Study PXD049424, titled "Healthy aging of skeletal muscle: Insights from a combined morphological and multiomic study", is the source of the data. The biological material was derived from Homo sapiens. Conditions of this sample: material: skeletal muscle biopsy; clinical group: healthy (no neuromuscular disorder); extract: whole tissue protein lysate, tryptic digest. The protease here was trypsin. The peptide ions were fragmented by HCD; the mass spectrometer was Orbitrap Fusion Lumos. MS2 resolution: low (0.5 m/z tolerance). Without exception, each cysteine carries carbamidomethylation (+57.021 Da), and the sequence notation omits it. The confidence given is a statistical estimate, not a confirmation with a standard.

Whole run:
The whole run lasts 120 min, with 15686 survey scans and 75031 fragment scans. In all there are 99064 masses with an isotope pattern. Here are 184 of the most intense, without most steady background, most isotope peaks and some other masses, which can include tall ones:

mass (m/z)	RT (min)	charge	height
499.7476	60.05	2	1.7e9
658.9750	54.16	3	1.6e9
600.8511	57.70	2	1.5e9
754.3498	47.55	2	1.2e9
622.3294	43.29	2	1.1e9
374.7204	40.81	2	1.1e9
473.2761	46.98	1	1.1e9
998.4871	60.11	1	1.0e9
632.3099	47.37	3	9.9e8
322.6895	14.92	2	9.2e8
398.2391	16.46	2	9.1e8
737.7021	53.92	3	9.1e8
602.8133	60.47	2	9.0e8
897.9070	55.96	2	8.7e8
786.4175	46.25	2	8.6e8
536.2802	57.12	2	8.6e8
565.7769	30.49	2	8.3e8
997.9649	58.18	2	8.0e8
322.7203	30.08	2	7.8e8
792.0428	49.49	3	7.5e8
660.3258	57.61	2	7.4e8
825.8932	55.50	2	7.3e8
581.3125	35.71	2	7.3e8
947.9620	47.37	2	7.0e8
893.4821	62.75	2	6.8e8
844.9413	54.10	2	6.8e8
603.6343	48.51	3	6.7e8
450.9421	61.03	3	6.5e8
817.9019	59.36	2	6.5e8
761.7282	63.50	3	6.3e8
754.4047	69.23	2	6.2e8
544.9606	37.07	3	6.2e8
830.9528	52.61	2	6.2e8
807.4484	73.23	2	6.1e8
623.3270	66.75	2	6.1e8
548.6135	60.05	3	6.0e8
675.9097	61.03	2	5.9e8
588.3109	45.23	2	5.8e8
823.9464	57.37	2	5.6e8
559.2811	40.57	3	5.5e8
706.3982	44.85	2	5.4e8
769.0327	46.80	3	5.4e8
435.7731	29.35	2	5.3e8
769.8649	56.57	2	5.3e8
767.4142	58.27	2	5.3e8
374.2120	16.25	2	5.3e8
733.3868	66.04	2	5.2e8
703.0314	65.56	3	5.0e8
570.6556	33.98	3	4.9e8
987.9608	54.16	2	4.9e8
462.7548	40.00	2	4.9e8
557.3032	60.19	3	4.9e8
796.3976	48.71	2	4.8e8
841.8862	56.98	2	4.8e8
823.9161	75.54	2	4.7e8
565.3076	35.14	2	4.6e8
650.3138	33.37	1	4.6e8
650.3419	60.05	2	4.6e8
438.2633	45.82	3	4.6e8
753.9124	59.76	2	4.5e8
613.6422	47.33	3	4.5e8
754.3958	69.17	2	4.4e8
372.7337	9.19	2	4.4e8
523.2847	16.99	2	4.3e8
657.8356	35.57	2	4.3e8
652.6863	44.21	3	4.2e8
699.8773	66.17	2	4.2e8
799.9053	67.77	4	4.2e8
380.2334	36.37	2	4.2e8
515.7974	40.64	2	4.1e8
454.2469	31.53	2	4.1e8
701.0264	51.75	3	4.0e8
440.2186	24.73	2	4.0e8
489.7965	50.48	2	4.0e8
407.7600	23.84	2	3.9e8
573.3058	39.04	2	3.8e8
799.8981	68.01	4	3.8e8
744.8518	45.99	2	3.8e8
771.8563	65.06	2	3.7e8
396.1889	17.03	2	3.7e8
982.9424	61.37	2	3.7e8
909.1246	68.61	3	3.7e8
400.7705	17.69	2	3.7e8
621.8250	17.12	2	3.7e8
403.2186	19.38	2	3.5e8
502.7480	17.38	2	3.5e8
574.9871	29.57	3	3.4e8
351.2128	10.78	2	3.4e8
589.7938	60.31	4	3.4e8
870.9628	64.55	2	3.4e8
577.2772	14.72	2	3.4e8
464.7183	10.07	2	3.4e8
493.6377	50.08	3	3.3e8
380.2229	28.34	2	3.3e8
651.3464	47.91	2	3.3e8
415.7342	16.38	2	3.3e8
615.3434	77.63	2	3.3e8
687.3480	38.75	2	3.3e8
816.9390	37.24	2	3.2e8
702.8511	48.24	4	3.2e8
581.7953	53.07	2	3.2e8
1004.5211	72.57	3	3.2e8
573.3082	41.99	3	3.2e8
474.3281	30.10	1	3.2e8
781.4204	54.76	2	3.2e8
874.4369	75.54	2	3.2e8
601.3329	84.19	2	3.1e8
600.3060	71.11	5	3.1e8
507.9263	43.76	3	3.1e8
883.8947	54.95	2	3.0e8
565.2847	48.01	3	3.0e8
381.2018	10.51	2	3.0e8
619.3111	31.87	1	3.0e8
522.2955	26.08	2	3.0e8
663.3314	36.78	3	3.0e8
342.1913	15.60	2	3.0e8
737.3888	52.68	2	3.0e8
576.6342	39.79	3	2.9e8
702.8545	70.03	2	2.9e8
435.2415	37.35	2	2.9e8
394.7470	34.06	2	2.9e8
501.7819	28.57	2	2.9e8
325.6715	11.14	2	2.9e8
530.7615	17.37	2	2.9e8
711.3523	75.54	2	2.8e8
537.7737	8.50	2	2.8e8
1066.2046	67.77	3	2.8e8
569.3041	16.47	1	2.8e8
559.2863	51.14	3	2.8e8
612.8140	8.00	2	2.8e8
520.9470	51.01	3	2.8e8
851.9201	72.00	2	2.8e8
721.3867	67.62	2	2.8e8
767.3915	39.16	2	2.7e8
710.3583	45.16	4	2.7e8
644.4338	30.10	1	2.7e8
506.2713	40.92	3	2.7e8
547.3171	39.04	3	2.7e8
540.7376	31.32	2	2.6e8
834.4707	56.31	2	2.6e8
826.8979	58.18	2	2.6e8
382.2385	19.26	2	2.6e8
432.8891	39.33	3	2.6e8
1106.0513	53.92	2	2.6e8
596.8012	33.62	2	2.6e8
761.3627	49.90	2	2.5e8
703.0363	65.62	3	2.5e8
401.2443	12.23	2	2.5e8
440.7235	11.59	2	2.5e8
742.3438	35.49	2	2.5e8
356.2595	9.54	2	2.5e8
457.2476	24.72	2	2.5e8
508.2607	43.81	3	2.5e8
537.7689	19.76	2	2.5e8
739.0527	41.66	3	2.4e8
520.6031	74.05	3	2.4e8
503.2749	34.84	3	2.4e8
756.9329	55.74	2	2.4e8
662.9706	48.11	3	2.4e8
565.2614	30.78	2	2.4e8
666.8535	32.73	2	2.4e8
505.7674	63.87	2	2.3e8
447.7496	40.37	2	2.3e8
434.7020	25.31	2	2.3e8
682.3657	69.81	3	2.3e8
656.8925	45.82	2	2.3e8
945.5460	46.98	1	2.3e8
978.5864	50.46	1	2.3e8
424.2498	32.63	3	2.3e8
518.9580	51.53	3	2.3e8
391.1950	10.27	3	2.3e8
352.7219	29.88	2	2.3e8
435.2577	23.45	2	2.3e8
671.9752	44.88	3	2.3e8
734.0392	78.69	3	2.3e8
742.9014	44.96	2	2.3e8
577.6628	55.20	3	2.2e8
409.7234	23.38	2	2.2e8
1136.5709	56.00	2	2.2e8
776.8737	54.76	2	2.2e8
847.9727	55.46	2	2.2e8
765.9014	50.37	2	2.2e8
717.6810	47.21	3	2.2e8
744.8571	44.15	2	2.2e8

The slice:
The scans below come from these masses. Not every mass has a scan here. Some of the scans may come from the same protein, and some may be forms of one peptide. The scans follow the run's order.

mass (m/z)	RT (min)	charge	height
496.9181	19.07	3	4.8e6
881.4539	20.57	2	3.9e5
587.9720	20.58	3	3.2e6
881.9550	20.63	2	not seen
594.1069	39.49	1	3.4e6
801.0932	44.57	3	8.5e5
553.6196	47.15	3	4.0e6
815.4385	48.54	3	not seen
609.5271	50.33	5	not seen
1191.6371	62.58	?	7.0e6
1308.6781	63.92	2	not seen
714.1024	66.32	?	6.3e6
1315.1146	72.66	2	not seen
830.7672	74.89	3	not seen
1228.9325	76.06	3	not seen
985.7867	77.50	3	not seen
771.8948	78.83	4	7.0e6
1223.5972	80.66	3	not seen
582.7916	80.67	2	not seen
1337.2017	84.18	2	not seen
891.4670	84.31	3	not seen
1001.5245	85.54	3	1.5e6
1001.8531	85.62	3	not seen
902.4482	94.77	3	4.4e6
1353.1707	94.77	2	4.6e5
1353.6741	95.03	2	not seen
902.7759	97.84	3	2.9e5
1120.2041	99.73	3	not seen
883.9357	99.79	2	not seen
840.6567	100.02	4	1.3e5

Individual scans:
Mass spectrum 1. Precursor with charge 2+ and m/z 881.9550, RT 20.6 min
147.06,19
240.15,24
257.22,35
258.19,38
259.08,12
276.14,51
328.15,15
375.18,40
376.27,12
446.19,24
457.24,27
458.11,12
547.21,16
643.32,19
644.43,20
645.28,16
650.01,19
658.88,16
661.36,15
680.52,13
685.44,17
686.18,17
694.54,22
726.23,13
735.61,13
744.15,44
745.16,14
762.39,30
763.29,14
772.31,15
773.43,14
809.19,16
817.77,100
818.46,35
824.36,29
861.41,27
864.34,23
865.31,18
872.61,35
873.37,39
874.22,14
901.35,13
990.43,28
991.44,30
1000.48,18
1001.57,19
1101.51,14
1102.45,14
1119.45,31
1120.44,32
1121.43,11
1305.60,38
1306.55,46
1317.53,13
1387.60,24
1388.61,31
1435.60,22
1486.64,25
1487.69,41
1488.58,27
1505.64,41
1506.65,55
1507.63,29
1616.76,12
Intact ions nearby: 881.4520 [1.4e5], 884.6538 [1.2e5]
Peptide: KKAEWEEVTNTAVEK isolated at M+1, 99%
Fragment matches: 147.06 (y1) | 276.14 (y2) | 375.18 (y3) | 446.19 (y4) | 547.21 (y5) | 661.36 (y6) | 762.39 (y7) | 861.41 (y8) | 990.43 (y9) | 1119.45 (y10) | 1305.60 (y11) | 1505.64 (y13) | 817.77 (y14++) | 257.22 (b2) | 328.15 (b3) | 457.24 (b4) | 643.32 (b5) | 772.31 (b6) | 901.35 (b7) | 1000.48 (b8) | 1101.51 (b9) | 658.88 (b11++) | 1387.60 (b12) | 694.54 (b12++) | 1486.64 (b13) | 1102.45 (y10-NH3) | 1616.76 (y14-NH3) | 240.15 (b2-NH3) | 644.43 (y11-H2O++ or y6-NH3) | 872.61 (precursor-H2O++) | 376.27 (y3 isotope) | 763.29 (y7 isotope)

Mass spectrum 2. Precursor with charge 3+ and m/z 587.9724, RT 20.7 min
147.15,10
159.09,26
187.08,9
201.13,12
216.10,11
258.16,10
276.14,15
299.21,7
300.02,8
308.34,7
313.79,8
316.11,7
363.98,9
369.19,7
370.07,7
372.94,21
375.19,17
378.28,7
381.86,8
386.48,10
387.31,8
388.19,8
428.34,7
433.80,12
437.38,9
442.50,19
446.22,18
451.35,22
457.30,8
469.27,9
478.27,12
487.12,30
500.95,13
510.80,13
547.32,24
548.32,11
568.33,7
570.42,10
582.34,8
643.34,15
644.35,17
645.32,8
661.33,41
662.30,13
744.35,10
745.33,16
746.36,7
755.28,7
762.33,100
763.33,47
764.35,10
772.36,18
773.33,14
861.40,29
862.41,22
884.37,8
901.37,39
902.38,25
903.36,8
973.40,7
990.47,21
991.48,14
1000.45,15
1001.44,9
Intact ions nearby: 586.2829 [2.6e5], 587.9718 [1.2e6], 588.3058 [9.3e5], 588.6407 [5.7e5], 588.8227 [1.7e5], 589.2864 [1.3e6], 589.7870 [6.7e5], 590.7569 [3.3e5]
Peptide: KKAEWEEVTNTAVEK, 99%
Fragment matches: 147.15 (y1) | 276.14 (y2) | 375.19 (y3) | 446.22 (y4) | 547.32 (y5) | 661.33 (y6) | 762.33 (y7) | 381.86 (y7++) | 861.40 (y8) | 990.47 (y9) | 457.30 (b4) | 643.34 (b5) | 772.36 (b6) | 901.37 (b7) | 451.35 (b7++) | 1000.45 (b8) | 500.95 (b8++) | 428.34 (y4-H2O) | 755.28 (b6-NH3) | 644.35 (y11-H2O++ or y6-NH3) | 159.09 (immonium W) | 548.32 (y5 isotope) | 662.30 (y6 isotope) | 763.33 (y7 isotope) | 902.38 (b7 isotope) | 991.48 (y9 isotope) | 1001.44 (b8 isotope)

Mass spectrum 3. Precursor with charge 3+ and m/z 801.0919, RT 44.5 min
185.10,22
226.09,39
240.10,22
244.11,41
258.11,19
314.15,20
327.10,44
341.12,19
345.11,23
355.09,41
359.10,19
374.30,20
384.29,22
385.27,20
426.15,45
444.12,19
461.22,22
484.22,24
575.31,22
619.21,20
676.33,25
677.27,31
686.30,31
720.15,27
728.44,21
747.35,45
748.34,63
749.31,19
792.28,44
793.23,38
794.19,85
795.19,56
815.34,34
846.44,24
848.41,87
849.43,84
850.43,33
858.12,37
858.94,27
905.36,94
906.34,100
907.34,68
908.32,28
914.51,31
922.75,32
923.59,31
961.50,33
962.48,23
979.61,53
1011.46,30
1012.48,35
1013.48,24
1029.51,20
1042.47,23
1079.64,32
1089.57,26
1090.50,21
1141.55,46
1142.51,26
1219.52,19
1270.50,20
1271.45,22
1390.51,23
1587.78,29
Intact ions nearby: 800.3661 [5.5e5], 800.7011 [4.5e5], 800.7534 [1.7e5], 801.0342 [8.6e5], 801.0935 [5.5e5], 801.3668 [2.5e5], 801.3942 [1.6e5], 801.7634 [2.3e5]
Peptide: NETVIEKPTDALQITKEEVSR isolated at M+1, 45% or NETVIEKPTDALQ[Deamidated]ITKEEVSR, 35%
Fragment matches, assuming the first: 619.21 (y5) | 747.35 (y6) | 374.30 (y6++) | 848.41 (y7) | 961.50 (y8) | 1089.57 (y9) | 794.19 (y14++) | 858.12 (y15++) | 922.75 (y16++) | 244.11 (b2) | 345.11 (b3) | 444.12 (b4) | 686.30 (b6) | 1012.48 (b9) | 226.09 (b2-H2O) | 327.10 (b3-H2O) | 426.15 (b4-H2O) | 1011.46 (b18-H2O++) | 720.15 (b13++ or y19+++) | 962.48 (y8 isotope) | 1013.48 (b9 isotope) | 1090.50 (y9 isotope)

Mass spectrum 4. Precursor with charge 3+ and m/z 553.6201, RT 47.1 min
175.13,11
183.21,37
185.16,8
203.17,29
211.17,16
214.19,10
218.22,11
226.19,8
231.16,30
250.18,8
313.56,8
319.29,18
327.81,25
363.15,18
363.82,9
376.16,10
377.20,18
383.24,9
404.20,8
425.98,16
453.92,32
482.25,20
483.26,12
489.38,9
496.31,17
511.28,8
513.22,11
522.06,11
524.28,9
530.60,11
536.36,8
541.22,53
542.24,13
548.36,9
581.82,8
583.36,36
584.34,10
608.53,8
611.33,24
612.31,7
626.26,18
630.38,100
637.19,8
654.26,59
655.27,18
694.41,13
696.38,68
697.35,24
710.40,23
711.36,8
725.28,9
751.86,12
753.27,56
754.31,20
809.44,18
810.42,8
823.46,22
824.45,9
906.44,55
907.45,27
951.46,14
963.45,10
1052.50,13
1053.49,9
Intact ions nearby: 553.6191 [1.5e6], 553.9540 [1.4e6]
Peptide: CNEHLVPILTYTAK, 90%
Fragment matches: 218.22 (y2) | 319.29 (y3) | 482.25 (y4) | 583.36 (y5) | 696.38 (y6) | 809.44 (y7) | 906.44 (y8) | 453.92 (y8++) | 404.20 (b3) | 541.22 (b4) | 654.26 (b5) | 327.81 (b5++) | 753.27 (b6) | 377.20 (b6++) | 425.98 (b7++) | 963.45 (b8) | 637.19 (b5-NH3) | 376.16 (a3) | 513.22 (a4) | 626.26 (a5) | 542.24 (b4 isotope) | 584.34 (y5 isotope) | 655.27 (b5 isotope) | 697.35 (y6 isotope) | 754.31 (b6 isotope) | 810.42 (y7 isotope) | 907.45 (y8 isotope)

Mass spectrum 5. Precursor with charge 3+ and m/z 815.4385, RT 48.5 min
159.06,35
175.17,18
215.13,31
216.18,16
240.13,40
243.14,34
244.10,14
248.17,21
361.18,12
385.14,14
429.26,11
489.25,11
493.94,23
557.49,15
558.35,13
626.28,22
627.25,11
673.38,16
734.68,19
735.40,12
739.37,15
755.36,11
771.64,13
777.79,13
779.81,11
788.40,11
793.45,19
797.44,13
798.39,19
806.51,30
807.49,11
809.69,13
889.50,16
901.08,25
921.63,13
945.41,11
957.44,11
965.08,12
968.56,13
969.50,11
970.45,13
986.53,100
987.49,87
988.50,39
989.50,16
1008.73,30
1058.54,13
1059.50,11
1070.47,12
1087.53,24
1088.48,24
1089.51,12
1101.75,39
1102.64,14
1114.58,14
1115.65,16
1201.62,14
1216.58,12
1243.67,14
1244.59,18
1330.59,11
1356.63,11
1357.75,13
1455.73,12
Peptide: IEWSKN[Deamidated]ETVIEKPTDALQITK, 75%
Fragment matches: 248.17 (y2) | 361.18 (y3) | 489.25 (y4) | 673.38 (y6) | 788.40 (y7) | 889.50 (y8) | 986.53 (y9) | 493.94 (y9++) | 1114.58 (y10) | 1243.67 (y11) | 1356.63 (y12) | 1455.73 (y13) | 901.08 (y16++) | 965.08 (y17++) | 1008.73 (y18++) | 1101.75 (y19++) | 243.14 (b2) | 429.26 (b3) | 1201.62 (b10) | 1330.59 (b11) | 968.56 (y9-H2O) | 626.28 (b5-H2O) | 1070.47 (b9-H2O) | 215.13 (a2) | 809.69 (precursor-H2O+++) | 159.06 (immonium W) | 627.25 (b5-H2O isotope)

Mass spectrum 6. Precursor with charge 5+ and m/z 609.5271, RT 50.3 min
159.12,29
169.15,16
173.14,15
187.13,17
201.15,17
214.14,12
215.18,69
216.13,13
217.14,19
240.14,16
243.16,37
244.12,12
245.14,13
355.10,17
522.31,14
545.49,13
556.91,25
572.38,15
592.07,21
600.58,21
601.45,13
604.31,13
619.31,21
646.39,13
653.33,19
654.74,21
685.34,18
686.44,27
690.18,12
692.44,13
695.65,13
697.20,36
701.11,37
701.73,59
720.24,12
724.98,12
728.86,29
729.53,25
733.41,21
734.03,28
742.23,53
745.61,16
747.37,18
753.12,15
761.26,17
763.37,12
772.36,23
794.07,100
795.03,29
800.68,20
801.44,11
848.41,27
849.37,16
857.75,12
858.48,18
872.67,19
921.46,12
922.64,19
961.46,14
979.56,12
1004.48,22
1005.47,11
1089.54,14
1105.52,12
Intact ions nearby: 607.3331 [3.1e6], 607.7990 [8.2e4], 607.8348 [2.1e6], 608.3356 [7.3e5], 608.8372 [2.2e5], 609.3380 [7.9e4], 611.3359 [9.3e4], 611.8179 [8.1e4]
Peptide: IEWSKNETVIEKPTDALQITKEEVSR, 99%
Fragment matches: 619.31 (y5) | 747.37 (y6) | 848.41 (y7) | 961.46 (y8) | 1089.54 (y9) | 545.49 (y9++) | 745.61 (y13++) | 794.07 (y14++) | 922.64 (y16++) | 243.16 (b2) | 921.46 (b16++) | 245.14 (y2-NH3) | 215.18 (a2) | 729.53 (b12++ or y6-H2O) | 159.12 (immonium W) | 849.37 (y7 isotope)

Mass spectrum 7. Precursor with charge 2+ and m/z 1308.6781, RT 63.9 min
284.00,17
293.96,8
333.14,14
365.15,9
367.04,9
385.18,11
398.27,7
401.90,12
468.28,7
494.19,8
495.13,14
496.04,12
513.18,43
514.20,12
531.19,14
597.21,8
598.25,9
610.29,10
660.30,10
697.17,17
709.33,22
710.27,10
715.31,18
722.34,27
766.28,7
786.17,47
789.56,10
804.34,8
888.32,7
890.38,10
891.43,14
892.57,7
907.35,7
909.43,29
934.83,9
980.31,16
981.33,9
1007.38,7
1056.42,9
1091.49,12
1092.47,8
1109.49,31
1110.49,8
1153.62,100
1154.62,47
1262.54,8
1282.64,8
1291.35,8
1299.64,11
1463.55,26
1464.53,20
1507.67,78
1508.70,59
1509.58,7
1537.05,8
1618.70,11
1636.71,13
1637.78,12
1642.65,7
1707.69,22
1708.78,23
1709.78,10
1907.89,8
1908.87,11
Peptide: PGETQPVTVAEPQEPPAVELDVSVK, 99%
Fragment matches: 333.14 (y3) | 660.30 (y6) | 888.32 (y8) | 1056.42 (y10) | 1153.62 (y11) | 1282.64 (y12) | 1507.67 (y14) | 1636.71 (y15) | 1707.69 (y16) | 1907.89 (y18) | 284.00 (b3) | 385.18 (b4) | 513.18 (b5) | 610.29 (b6) | 709.33 (b7) | 909.43 (b9) | 980.31 (b10) | 1109.49 (b11) | 1463.55 (b14) | 1618.70 (y15-H2O) | 367.04 (b4-H2O) | 495.13 (b5-H2O) | 891.43 (b9-H2O) | 1091.49 (b11-H2O) | 1299.64 (precursor-H2O++) | 514.20 (b5 isotope) | 710.27 (b7 isotope) | 892.57 (b9-H2O isotope) | 981.33 (b10 isotope) | 1110.49 (b11 isotope) | 1154.62 (y11 isotope) | 1464.53 (b14 isotope) | 1508.70 (y14 isotope) | 1637.78 (y15 isotope) | 1708.78 (y16 isotope) | 1908.87 (y18 isotope)

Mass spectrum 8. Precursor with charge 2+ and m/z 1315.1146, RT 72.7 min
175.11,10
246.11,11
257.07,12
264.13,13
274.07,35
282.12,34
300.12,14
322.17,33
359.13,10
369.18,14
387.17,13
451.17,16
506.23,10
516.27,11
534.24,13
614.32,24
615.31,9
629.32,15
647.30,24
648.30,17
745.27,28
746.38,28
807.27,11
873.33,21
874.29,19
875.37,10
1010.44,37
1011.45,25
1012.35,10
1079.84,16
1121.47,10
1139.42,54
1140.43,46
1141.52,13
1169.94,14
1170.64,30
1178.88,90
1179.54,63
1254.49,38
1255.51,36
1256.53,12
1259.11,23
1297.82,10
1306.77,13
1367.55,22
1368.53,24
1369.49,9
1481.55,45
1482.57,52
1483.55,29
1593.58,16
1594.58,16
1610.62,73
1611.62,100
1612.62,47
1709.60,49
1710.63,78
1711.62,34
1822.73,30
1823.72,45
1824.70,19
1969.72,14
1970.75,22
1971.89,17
Peptide: LCPTTSFLVENLDEHQMYEFR, 90%
Fragment matches: 175.11 (y1) | 322.17 (y2) | 451.17 (y3) | 614.32 (y4) | 745.27 (y5) | 873.33 (y6) | 1010.44 (y7) | 1139.42 (y8) | 1254.49 (y9) | 1367.55 (y10) | 1481.55 (y11) | 1610.62 (y12) | 1709.60 (y13) | 1822.73 (y14) | 1969.72 (y15) | 1178.88 (y19++) | 274.07 (b2) | 807.27 (b7) | 1593.58 (y12-NH3) | 257.07 (b2-NH3) | 246.11 (a2) | 615.31 (y4 isotope) | 1011.45 (y7 isotope) | 1140.43 (y8 isotope) | 1255.51 (y9 isotope) | 1482.57 (y11 isotope) | 1594.58 (y12-NH3 isotope)

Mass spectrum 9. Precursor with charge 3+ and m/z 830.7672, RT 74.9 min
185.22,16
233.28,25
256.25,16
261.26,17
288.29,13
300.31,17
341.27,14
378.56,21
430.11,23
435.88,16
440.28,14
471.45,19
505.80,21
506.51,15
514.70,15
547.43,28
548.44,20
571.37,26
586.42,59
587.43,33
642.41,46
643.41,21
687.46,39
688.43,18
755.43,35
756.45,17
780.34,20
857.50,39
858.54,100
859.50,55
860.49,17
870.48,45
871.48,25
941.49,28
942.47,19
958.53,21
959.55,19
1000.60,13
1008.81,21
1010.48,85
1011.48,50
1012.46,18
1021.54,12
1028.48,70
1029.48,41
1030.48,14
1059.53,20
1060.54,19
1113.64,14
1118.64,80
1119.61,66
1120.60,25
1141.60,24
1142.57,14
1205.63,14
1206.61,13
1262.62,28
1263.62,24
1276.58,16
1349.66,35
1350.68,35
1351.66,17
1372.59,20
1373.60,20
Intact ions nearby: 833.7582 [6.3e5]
Peptide: RGDEIALDASISGSPYPTITWIK, 99%
Fragment matches: 547.43 (y4) | 858.54 (y7) | 1021.54 (y8) | 1118.64 (y9) | 1205.63 (y10) | 1262.62 (y11) | 1349.66 (y12) | 642.41 (b6) | 755.43 (b7) | 870.48 (b8) | 435.88 (b8++) | 941.49 (b9) | 471.45 (b9++) | 1028.48 (b10) | 514.70 (b10++) | 1141.60 (b11) | 1372.59 (b14) | 440.28 (b4-H2O) | 1010.48 (b10-H2O) | 571.37 (b5 or b11++) | 756.45 (b7 isotope) | 859.50 (y7 isotope) | 871.48 (b8 isotope) | 942.47 (b9 isotope) | 1011.48 (b10-H2O isotope) | 1029.48 (b10 isotope) | 1119.61 (y9 isotope) | 1142.57 (b11 isotope) | 1206.61 (y10 isotope) | 1263.62 (y11 isotope) | 1350.68 (y12 isotope) | 1373.60 (b14 isotope)

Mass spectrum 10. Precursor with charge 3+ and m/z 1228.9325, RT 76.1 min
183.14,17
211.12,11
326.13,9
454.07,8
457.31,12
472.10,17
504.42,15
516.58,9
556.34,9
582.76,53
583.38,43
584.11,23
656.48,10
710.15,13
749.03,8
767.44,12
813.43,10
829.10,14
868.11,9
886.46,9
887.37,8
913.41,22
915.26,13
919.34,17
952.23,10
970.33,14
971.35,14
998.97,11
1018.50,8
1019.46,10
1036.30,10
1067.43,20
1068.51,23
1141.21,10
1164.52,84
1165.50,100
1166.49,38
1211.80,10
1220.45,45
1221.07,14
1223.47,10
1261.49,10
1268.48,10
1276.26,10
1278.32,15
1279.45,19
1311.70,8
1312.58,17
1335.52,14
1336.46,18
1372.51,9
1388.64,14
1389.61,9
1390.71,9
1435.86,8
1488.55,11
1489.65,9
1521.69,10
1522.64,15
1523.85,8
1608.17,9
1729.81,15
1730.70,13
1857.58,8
Peptide: AM[Oxidation]AINAAGIGPPSEPSDPEVAGDPIFPPGPPSCPEVK, 90%
Fragment matches: 472.10 (y4) | 913.41 (y8) | 457.31 (y8++) | 970.33 (y9) | 1067.43 (y10) | 1164.52 (y11) | 582.76 (y11++) | 1311.70 (y12) | 656.48 (y12++) | 1521.69 (y14) | 886.46 (b10) | 1261.49 (b26++) | 454.07 (y4-H2O) | 1279.45 (b14-NH3)

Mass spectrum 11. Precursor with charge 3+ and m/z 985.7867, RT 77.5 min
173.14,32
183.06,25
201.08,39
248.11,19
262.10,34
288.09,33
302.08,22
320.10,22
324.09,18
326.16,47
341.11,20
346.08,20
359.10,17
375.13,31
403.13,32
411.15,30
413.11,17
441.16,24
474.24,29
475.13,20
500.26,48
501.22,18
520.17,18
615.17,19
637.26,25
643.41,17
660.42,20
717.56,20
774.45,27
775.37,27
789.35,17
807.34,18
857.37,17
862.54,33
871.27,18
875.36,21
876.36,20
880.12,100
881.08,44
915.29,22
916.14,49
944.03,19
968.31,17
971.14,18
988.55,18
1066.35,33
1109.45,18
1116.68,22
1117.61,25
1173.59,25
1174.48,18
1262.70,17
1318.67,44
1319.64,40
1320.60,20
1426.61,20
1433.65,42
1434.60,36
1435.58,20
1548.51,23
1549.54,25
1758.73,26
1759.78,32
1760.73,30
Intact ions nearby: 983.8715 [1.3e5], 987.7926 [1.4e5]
Peptide: AESCYLTWDAPLDN[Deamidated]GGSEITHYVIDK, 60%
Fragment matches: 262.10 (y2) | 375.13 (y3) | 474.24 (y4) | 637.26 (y5) | 774.45 (y6) | 875.36 (y7) | 988.55 (y8) | 1117.61 (y9) | 1318.67 (y12) | 1433.65 (y13) | 717.56 (y13++) | 1758.73 (y16) | 880.12 (y16++) | 915.29 (y17++) | 1066.35 (y19++) | 1116.68 (y20++) | 201.08 (b2) | 288.09 (b3) | 413.11 (b7++) | 857.37 (y7-H2O) | 183.06 (b2-H2O) | 807.34 (b7-H2O) | 173.14 (a2) | 1319.64 (y12 isotope) | 1434.60 (y13 isotope) | 1759.78 (y16 isotope)

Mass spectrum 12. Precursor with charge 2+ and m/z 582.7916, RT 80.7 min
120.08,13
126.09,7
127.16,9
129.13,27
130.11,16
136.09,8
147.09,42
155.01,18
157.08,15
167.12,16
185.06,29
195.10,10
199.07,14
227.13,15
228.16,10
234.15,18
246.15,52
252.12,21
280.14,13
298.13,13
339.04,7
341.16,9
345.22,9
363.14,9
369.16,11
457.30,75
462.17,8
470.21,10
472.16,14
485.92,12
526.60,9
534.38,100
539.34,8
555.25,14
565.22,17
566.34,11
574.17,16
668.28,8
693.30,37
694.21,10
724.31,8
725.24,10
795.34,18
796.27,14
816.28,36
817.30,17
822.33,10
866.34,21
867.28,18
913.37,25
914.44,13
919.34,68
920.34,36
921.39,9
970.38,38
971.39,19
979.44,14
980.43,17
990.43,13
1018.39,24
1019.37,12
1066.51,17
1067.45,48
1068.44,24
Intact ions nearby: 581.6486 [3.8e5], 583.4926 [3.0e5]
Relative to scan 10, this peptide measures about 2520.21 Da lighter. Shared peaks include that scan's y4, y8, y8++, y9 and y10.
Peptide: PPGPPSCPEVK, 99%
Fragment matches: 147.09 (y1) | 246.15 (y2) | 472.16 (y4) | 816.28 (y7) | 913.37 (y8) | 457.30 (y8++) | 970.38 (y9) | 485.92 (y9++) | 1067.45 (y10) | 534.38 (y10++) | 195.10 (b2) | 252.12 (b3) | 693.30 (b7) | 919.34 (b9) | 1018.39 (b10) | 129.13 (y1-H2O) | 234.15 (b3-H2O) | 167.12 (a2) | 990.43 (a10) | 694.21 (b7 isotope) | 817.30 (y7 isotope) | 914.44 (y8 isotope) | 920.34 (b9 isotope) | 971.39 (y9 isotope) | 1019.37 (b10 isotope) | 1068.44 (y10 isotope)

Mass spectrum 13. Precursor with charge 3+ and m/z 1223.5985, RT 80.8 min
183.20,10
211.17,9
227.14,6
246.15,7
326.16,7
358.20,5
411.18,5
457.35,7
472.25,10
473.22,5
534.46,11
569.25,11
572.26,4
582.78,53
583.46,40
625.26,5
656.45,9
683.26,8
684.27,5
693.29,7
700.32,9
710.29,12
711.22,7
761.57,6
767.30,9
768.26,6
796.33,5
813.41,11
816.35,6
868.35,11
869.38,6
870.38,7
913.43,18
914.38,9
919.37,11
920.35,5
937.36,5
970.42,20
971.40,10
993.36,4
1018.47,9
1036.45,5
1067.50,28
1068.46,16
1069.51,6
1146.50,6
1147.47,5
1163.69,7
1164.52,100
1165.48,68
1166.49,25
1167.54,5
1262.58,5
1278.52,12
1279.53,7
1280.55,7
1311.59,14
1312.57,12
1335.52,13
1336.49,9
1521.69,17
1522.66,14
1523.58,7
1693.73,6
Relative to scan 10, this peptide measures about 16.00 Da lighter. Shared peaks include that scan's y8++, y9, y10, y11, y11++, y12, y12++ and y14. Moved by the same mass: scan 10's b10 to 870.38.
Peptide: AMAINAAGIGPPSEPSDPEVAGDPIFPPGPPSCPEVK, 90%
Fragment matches: 246.15 (y2) | 472.25 (y4) | 816.35 (y7) | 913.43 (y8) | 457.35 (y8++) | 970.42 (y9) | 1067.50 (y10) | 534.46 (y10++) | 1164.52 (y11) | 582.78 (y11++) | 1311.59 (y12) | 656.45 (y12++) | 1521.69 (y14) | 761.57 (y14++) | 1693.73 (y16) | 572.26 (b6) | 700.32 (b8) | 813.41 (b9) | 870.38 (b10) | 1280.55 (b14) | 358.20 (y3-NH3) | 625.26 (b7-H2O) | 683.26 (b8-NH3) | 796.33 (b9-NH3) | 1262.58 (b14-H2O) | 684.27 (b8-NH3 isotope) | 914.38 (y8 isotope) | 971.40 (y9 isotope) | 1068.46 (y10 isotope) | 1165.48 (y11 isotope) | 1312.57 (y12 isotope) | 1522.66 (y14 isotope)

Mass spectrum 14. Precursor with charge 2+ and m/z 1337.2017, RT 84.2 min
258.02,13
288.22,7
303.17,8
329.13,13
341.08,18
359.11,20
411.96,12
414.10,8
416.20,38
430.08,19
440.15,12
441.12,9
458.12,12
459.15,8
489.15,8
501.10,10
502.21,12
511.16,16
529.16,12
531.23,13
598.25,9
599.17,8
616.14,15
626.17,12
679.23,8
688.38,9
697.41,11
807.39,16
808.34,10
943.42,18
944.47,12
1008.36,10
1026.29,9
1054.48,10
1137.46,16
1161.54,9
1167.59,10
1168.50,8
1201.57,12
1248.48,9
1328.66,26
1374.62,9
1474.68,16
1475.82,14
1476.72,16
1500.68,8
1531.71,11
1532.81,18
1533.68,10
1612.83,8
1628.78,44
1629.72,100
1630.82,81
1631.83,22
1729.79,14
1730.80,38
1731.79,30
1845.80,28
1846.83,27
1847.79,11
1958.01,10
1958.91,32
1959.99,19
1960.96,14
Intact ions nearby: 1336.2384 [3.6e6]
Peptide: APCTVSVLDTPGPPINFVFEDIRK isolated at M+1, 75% or APCTVSVLDTPGPPIN[Deamidated]FVFEDIRK, 15%
Fragment matches, assuming the first: 303.17 (y2) | 416.20 (y3) | 531.23 (y4) | 807.39 (y6) | 1167.59 (y9) | 1474.68 (y12) | 1531.71 (y13) | 1628.78 (y14) | 1729.79 (y15) | 1958.01 (y17) | 329.13 (b3) | 430.08 (b4) | 529.16 (b5) | 616.14 (b6) | 943.42 (b9) | 411.96 (b4-H2O) | 511.16 (b5-H2O) | 598.25 (b6-H2O) | 1026.29 (b10-H2O) | 1374.62 (b14-H2O) | 501.10 (a5) | 808.34 (y6 isotope) | 944.47 (b9 isotope) | 1168.50 (y9 isotope) | 1475.82 (y12 isotope)

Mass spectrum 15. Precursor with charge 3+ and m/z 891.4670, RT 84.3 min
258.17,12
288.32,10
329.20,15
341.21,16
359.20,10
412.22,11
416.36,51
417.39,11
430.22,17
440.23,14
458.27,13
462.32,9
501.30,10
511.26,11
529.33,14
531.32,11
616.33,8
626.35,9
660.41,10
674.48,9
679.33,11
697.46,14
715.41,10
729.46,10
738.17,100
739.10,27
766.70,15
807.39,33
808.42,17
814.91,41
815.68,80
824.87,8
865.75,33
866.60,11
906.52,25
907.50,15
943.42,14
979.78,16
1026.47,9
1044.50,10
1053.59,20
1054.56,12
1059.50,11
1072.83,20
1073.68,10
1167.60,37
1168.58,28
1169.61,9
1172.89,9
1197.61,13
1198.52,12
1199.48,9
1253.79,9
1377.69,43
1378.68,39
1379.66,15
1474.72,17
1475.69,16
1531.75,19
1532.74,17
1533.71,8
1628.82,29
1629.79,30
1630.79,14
Peptide: APCTVSVLDTPGPPINFVFEDIRK, 99%
Fragment matches: 416.36 (y3) | 531.32 (y4) | 660.41 (y5) | 807.39 (y6) | 906.52 (y7) | 1053.59 (y8) | 1167.60 (y9) | 1377.69 (y11) | 1474.72 (y12) | 738.17 (y12++) | 1531.75 (y13) | 766.70 (y13++) | 1628.82 (y14) | 814.91 (y14++) | 865.75 (y15++) | 979.78 (y17++) | 1072.83 (y19++) | 1172.89 (y21++) | 329.20 (b3) | 430.22 (b4) | 529.33 (b5) | 616.33 (b6) | 943.42 (b9) | 1044.50 (b10) | 412.22 (b4-H2O) | 511.26 (b5-H2O) | 1026.47 (b10-H2O) | 715.41 (b7 or y19+++) | 417.39 (y3 isotope) | 808.42 (y6 isotope) | 907.50 (y7 isotope) | 1054.56 (y8 isotope) | 1168.58 (y9 isotope) | 1378.68 (y11 isotope) | 1475.69 (y12 isotope) | 1532.74 (y13 isotope) | 1629.79 (y14 isotope)

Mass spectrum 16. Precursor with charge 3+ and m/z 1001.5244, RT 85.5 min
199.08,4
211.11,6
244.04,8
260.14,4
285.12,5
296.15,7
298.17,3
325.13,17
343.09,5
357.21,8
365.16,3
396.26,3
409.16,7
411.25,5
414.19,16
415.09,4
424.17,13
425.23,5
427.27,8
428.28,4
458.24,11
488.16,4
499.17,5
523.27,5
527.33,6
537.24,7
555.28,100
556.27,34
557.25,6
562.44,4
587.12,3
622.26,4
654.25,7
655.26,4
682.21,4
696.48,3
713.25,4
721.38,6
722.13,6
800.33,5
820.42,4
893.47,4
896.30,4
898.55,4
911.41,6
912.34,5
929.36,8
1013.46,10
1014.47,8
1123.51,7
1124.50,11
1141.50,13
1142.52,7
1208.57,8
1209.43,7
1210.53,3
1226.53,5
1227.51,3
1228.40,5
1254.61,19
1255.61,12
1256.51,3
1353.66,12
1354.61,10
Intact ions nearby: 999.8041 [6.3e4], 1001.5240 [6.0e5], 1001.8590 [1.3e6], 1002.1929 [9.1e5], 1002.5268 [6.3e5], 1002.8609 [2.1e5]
Peptide: AVNEIGESEPSLPLNVVIQDDEVPPTIK, 99%
Fragment matches: 260.14 (y2) | 458.24 (y4) | 555.28 (y5) | 898.55 (y8) | 1013.46 (y9) | 1141.50 (y10) | 1254.61 (y11) | 1353.66 (y12) | 285.12 (b3) | 414.19 (b4) | 527.33 (b5) | 713.25 (b7) | 357.21 (b7++) | 800.33 (b8) | 929.36 (b9) | 1226.53 (b12) | 343.09 (y3-H2O) | 537.24 (y5-H2O) | 1123.51 (y10-H2O) | 1124.50 (y10-NH3) | 911.41 (b9-H2O) | 1208.57 (b12-H2O) | 415.09 (b4 isotope) | 556.27 (y5 isotope) | 1014.47 (y9 isotope) | 1142.52 (y10 isotope) | 1227.51 (b12 isotope) | 1255.61 (y11 isotope) | 1354.61 (y12 isotope)

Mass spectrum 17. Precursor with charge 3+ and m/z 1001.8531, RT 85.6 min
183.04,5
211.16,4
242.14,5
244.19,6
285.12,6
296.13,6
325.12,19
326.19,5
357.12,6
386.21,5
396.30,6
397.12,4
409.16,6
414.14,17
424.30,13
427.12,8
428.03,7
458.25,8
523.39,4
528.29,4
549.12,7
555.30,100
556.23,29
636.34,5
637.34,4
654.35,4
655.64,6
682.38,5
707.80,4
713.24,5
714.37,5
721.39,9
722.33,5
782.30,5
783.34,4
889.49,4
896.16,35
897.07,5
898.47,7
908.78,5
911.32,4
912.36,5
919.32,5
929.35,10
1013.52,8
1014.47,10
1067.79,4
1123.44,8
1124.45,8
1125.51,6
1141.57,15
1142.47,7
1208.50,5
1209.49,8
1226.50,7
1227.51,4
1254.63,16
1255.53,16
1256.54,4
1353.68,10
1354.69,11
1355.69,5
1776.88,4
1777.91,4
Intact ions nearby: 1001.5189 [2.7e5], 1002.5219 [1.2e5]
Compared with scan 16, the neutral mass is about 0.99 Da heavier. The peaks in common include that scan's b12, y4, y5, y8, y9, y10, y11 and y12.
Peptide: AVNEIGESEPSLPLN[Deamidated]VVIQDDEVPPTIK, 80% or AVNEIGESEPSLPLNVVIQ[Deamidated]DDEVPPTIK, 5% or AVNEIGESEPSLPLNVVIQDDEVPPTIK isolated at M+1, 5%
Fragment matches, assuming the first: 458.25 (y4) | 555.30 (y5) | 654.35 (y6) | 898.47 (y8) | 1013.52 (y9) | 1141.57 (y10) | 1254.63 (y11) | 1353.68 (y12) | 889.49 (y16++) | 285.12 (b3) | 414.14 (b4) | 713.24 (b7) | 929.35 (b9) | 1226.50 (b12) | 242.14 (y2-H2O) | 636.34 (y6-H2O) | 1123.44 (y10-H2O) | 1124.45 (y10-NH3) | 782.30 (b8-H2O) | 911.32 (b9-H2O) | 912.36 (b9-NH3) | 1208.50 (b12-H2O) | 1209.49 (b12-NH3) | 556.23 (y5 isotope) | 1125.51 (y10-NH3 isotope) | 1142.47 (y10 isotope) | 1227.51 (b12 isotope)

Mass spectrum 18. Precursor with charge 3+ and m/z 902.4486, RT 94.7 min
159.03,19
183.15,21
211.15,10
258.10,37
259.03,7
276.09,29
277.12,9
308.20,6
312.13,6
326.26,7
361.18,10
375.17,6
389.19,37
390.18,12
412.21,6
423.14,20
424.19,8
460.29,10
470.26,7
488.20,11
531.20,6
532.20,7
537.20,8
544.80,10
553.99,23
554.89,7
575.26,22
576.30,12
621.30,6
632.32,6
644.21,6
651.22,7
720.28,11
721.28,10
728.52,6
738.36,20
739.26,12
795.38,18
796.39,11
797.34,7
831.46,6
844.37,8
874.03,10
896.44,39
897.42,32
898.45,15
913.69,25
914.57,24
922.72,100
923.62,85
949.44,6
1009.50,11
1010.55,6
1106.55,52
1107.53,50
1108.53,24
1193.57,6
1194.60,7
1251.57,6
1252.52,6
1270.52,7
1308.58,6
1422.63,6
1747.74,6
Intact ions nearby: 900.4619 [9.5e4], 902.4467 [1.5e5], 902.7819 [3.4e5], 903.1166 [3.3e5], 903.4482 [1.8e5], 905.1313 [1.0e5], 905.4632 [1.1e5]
Peptide: GSMLVSWTPPLDNGGSPITGYWLEK, 99%
Fragment matches: 738.36 (y5) | 795.38 (y6) | 896.44 (y7) | 1009.50 (y8) | 1106.55 (y9) | 553.99 (y9++) | 1193.57 (y10) | 874.03 (y16++) | 922.72 (y17++) | 488.20 (b5) | 728.52 (b14++) | 470.26 (b5-H2O) | 844.37 (b8-H2O) | 361.18 (a4) | 460.29 (a5) | 258.10 (b3-H2O or y2-H2O) | 276.09 (y2 or b3) | 389.19 (y3 or b4) | 575.26 (y4 or b6) | 159.03 (immonium W) | 739.26 (y5 isotope) | 796.39 (y6 isotope) | 1010.55 (y8 isotope)

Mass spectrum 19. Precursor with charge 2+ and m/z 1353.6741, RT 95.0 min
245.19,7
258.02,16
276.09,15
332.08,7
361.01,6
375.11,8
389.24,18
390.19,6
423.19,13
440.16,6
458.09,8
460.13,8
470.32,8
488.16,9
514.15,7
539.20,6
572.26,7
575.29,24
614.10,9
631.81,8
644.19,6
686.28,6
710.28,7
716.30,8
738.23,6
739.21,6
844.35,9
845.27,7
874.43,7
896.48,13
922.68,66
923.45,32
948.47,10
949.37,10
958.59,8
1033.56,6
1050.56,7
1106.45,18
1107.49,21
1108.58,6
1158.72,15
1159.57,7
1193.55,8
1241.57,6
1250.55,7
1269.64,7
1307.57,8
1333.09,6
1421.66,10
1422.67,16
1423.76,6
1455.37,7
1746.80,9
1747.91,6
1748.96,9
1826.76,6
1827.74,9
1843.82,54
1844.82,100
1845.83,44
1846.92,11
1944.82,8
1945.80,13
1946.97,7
Relative to scan 18, this peptide measures about 1.01 Da heavier. The peaks in common include scan 18's b5, y5, y7, y9, y10, y16++ and y17++.
Peptide: GSMLVSWTPPLDN[Deamidated]GGSPITGYWLEK, 75% or GSMLVSWTPPLDNGGSPITGYWLEK isolated at M+1, 15%
Fragment matches, assuming the first: 738.23 (y5) | 896.48 (y7) | 1106.45 (y9) | 1193.55 (y10) | 1250.55 (y11) | 1307.57 (y12) | 1422.67 (y13) | 874.43 (y16++) | 1844.82 (y17) | 922.68 (y17++) | 1945.80 (y18) | 488.16 (b5) | 1826.76 (y17-H2O) | 1827.74 (y17-NH3) | 258.02 (b3-H2O) | 470.32 (b5-H2O) | 844.35 (b8-H2O) | 361.01 (a4) | 460.13 (a5) | 276.09 (b3 or y2) | 389.24 (y3 or b4) | 575.29 (b6 or y4) | 1423.76 (y13 isotope) | 1845.83 (y17 isotope) | 1946.97 (y18 isotope)

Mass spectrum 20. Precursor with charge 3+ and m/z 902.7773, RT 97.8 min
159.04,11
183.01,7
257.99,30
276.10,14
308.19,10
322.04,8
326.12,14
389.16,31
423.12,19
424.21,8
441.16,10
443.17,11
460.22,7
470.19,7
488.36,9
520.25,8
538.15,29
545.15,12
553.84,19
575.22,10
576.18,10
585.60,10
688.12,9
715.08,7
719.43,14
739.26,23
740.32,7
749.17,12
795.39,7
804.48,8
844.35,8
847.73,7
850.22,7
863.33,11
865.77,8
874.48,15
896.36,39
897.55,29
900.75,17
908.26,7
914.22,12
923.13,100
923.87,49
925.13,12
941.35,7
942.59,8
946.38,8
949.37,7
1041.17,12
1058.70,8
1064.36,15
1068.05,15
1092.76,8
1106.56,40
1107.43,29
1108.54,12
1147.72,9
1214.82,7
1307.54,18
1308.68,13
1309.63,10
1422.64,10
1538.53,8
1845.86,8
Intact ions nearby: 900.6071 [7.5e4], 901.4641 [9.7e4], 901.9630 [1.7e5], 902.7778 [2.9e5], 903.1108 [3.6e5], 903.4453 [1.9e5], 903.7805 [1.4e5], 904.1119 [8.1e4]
Relative to scan 18, this peptide measures about 0.99 Da heavier. Recurring here: scan 18's y6, y7, y9, y9++, y16++ and y17++.
Peptide: GSMLVSWTPPLDN[Deamidated]GGSPITGYWLEK, 80%
Fragment matches: 795.39 (y6) | 896.36 (y7) | 1106.56 (y9) | 553.84 (y9++) | 1307.54 (y12) | 1422.64 (y13) | 874.48 (y16++) | 923.13 (y17++) | 257.99 (b3-H2O) | 470.19 (b5-H2O) | 844.35 (b8-H2O) | 941.35 (b9-H2O) | 460.22 (a5) | 276.10 (y2 or b3) | 389.16 (y3 or b4) | 575.22 (y4 or b6) | 159.04 (immonium W) | 1107.43 (y9 isotope) | 1308.68 (y12 isotope)

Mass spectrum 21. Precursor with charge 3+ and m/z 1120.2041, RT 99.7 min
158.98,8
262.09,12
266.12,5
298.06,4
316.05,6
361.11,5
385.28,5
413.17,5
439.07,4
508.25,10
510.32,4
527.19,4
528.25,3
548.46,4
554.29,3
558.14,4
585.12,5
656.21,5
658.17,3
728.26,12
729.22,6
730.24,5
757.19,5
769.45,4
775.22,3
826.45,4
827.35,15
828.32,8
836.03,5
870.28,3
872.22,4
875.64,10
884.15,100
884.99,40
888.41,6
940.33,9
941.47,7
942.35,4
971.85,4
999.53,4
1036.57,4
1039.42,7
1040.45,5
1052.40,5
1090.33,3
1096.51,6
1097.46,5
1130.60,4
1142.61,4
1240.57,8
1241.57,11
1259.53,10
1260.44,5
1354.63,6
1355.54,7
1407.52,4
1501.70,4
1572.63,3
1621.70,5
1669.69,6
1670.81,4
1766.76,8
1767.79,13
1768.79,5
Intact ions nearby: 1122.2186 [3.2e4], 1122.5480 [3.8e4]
Peptide: VTDTSSTTIELEWEPPAFNGGGEIVGYFVDK, 90%
Fragment matches: 262.09 (y2) | 361.11 (y3) | 508.25 (y4) | 728.26 (y6) | 827.35 (y7) | 940.33 (y8) | 1240.57 (y12) | 1354.63 (y13) | 1501.70 (y14) | 1572.63 (y15) | 1669.69 (y16) | 1766.76 (y17) | 884.15 (y17++) | 316.05 (b3) | 1052.40 (y9-NH3) | 826.45 (y16-H2O++) | 875.64 (y17-NH3++) | 298.06 (b3-H2O) | 775.22 (b8-H2O) | 888.41 (b9-H2O) | 1259.53 (b12-H2O) | 158.98 (immonium W) | 729.22 (y6 isotope) | 828.32 (y7 isotope) | 941.47 (y8 isotope) | 1260.44 (b12-H2O isotope) | 1355.54 (y13 isotope) | 1670.81 (y16 isotope)

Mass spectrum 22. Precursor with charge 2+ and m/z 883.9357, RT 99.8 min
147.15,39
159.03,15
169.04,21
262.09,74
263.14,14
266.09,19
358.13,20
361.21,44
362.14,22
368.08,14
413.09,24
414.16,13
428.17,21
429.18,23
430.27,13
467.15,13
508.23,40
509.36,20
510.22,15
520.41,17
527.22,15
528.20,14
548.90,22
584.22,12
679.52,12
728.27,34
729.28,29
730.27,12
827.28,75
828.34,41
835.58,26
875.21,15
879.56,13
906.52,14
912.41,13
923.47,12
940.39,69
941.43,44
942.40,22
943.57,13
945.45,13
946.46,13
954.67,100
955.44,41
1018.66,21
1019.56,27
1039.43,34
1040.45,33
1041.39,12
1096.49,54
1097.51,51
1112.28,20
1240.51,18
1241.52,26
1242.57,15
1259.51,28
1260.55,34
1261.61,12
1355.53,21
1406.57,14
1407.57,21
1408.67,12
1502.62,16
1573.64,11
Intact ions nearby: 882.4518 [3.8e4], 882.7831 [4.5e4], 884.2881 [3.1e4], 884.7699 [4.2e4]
Against scan 21, the neutral mass is about 1591.73 Da lighter. Shared peaks include scan 21's y2, y3, y4, y6, y8 and y12.
Peptide: PPAFNGGGEIVGYFVDK, 90%
Fragment matches: 147.15 (y1) | 262.09 (y2) | 361.21 (y3) | 508.23 (y4) | 728.27 (y6) | 940.39 (y8) | 1240.51 (y12) | 835.58 (y16++) | 266.09 (b3) | 413.09 (b4) | 527.22 (b5) | 584.22 (b6) | 1039.43 (b11) | 1096.49 (b12) | 1259.51 (b13) | 1406.57 (b14) | 1241.52 (b13-H2O) | 912.41 (a10) | 827.28 (b9 or y7) | 923.47 (y8-NH3 or b10-NH3) | 941.43 (y8 isotope) | 1242.57 (b13-H2O isotope)

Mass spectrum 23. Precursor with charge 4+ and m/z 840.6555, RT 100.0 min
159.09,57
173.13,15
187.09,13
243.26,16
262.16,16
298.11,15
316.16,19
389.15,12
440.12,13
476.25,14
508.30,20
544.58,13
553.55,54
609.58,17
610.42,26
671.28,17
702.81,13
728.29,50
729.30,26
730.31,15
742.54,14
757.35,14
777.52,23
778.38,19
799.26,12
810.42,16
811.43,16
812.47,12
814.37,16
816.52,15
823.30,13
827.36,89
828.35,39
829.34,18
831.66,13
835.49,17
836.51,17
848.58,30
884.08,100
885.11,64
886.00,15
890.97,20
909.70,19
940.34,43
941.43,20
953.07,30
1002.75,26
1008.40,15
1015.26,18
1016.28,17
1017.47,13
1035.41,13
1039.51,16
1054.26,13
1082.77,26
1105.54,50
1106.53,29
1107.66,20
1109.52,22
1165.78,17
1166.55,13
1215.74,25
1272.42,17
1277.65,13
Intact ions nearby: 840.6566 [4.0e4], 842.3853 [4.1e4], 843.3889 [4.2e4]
Peptide: VTDTSSTTIELEWEPPAFNGGGEIVGYFVDK isolated at M+1, 80% or VTDTSSTTIELEWEPPAFN[Deamidated]GGGEIVGYFVDK, 10%
Fragment matches, assuming the first: 262.16 (y2) | 508.30 (y4) | 671.28 (y5) | 728.29 (y6) | 827.36 (y7) | 940.34 (y8) | 835.49 (y16++) | 884.08 (y17++) | 316.16 (b3) | 1035.41 (b10) | 1277.65 (b12) | 810.42 (y7-NH3) | 1109.52 (y10-NH3) | 298.11 (b3-H2O) | 173.13 (a2) | 389.15 (a4) | 159.09 (immonium W) | 729.30 (y6 isotope) | 828.35 (y7 isotope) | 941.43 (y8 isotope)

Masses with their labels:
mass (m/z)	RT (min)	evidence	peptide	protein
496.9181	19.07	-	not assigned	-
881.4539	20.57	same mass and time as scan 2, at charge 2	KKAEWEEVTNTAVEK	TTN
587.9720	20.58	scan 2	KKAEWEEVTNTAVEK	TTN
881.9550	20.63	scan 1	KKAEWEEVTNTAVEK isolated at M+1	TTN
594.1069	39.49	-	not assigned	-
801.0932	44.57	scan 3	NETVIEKPTDALQITKEEVSR isolated at M+1 (only a guess)	TTN, if the peptide is right
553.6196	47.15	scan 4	CNEHLVPILTYTAK	TTN
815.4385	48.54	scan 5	IEWSKN[Deamidated]ETVIEKPTDALQITK (uncertain)	TTN, if the peptide is right
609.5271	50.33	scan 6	IEWSKNETVIEKPTDALQITKEEVSR	TTN
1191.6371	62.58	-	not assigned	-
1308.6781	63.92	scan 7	PGETQPVTVAEPQEPPAVELDVSVK	TTN
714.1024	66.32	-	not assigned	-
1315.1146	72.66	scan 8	LCPTTSFLVENLDEHQMYEFR	TTN
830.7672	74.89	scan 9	RGDEIALDASISGSPYPTITWIK	TTN
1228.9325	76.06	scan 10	AM[Oxidation]AINAAGIGPPSEPSDPEVAGDPIFPPGPPSCPEVK	TTN
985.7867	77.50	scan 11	AESCYLTWDAPLDN[Deamidated]GGSEITHYVIDK (uncertain)	TTN, if the peptide is right
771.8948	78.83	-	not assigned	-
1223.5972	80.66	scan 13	AMAINAAGIGPPSEPSDPEVAGDPIFPPGPPSCPEVK	TTN
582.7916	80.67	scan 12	PPGPPSCPEVK	TTN
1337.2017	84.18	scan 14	APCTVSVLDTPGPPINFVFEDIRK isolated at M+1 (uncertain)	TTN
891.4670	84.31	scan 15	APCTVSVLDTPGPPINFVFEDIRK	TTN
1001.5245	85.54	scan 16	AVNEIGESEPSLPLNVVIQDDEVPPTIK	TTN
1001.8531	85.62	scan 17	AVNEIGESEPSLPLN[Deamidated]VVIQDDEVPPTIK (modification uncertain)	TTN
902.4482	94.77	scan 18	GSMLVSWTPPLDNGGSPITGYWLEK	TTN
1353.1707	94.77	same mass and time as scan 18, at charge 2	GSMLVSWTPPLDNGGSPITGYWLEK	TTN
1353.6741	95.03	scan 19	GSMLVSWTPPLDN[Deamidated]GGSPITGYWLEK (uncertain)	TTN
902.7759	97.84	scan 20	GSMLVSWTPPLDN[Deamidated]GGSPITGYWLEK (uncertain)	TTN, if the peptide is right
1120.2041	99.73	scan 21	VTDTSSTTIELEWEPPAFNGGGEIVGYFVDK	TTN
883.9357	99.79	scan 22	PPAFNGGGEIVGYFVDK	TTN
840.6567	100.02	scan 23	VTDTSSTTIELEWEPPAFNGGGEIVGYFVDK isolated at M+1 (uncertain)	TTN

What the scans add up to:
- Scans 1, 2, 4, 6, 7, 8, 9, 10, 12, 13, 14, 15, 16, 17, 18, 19, 21, 22 and 23: 13 peptides of Titin (TTN, Q8WZ42). These scans cover residues 15556-15569, 15620-15642, 15719-15742, 15937-15967, 16014-16038, 16275-16295, 16298-16325, 16357-16382, 16469-16483, 16540-16564 and 16605-16641 of its 34350 residues. Scans 3, 5, 11 and 20 may belong here too.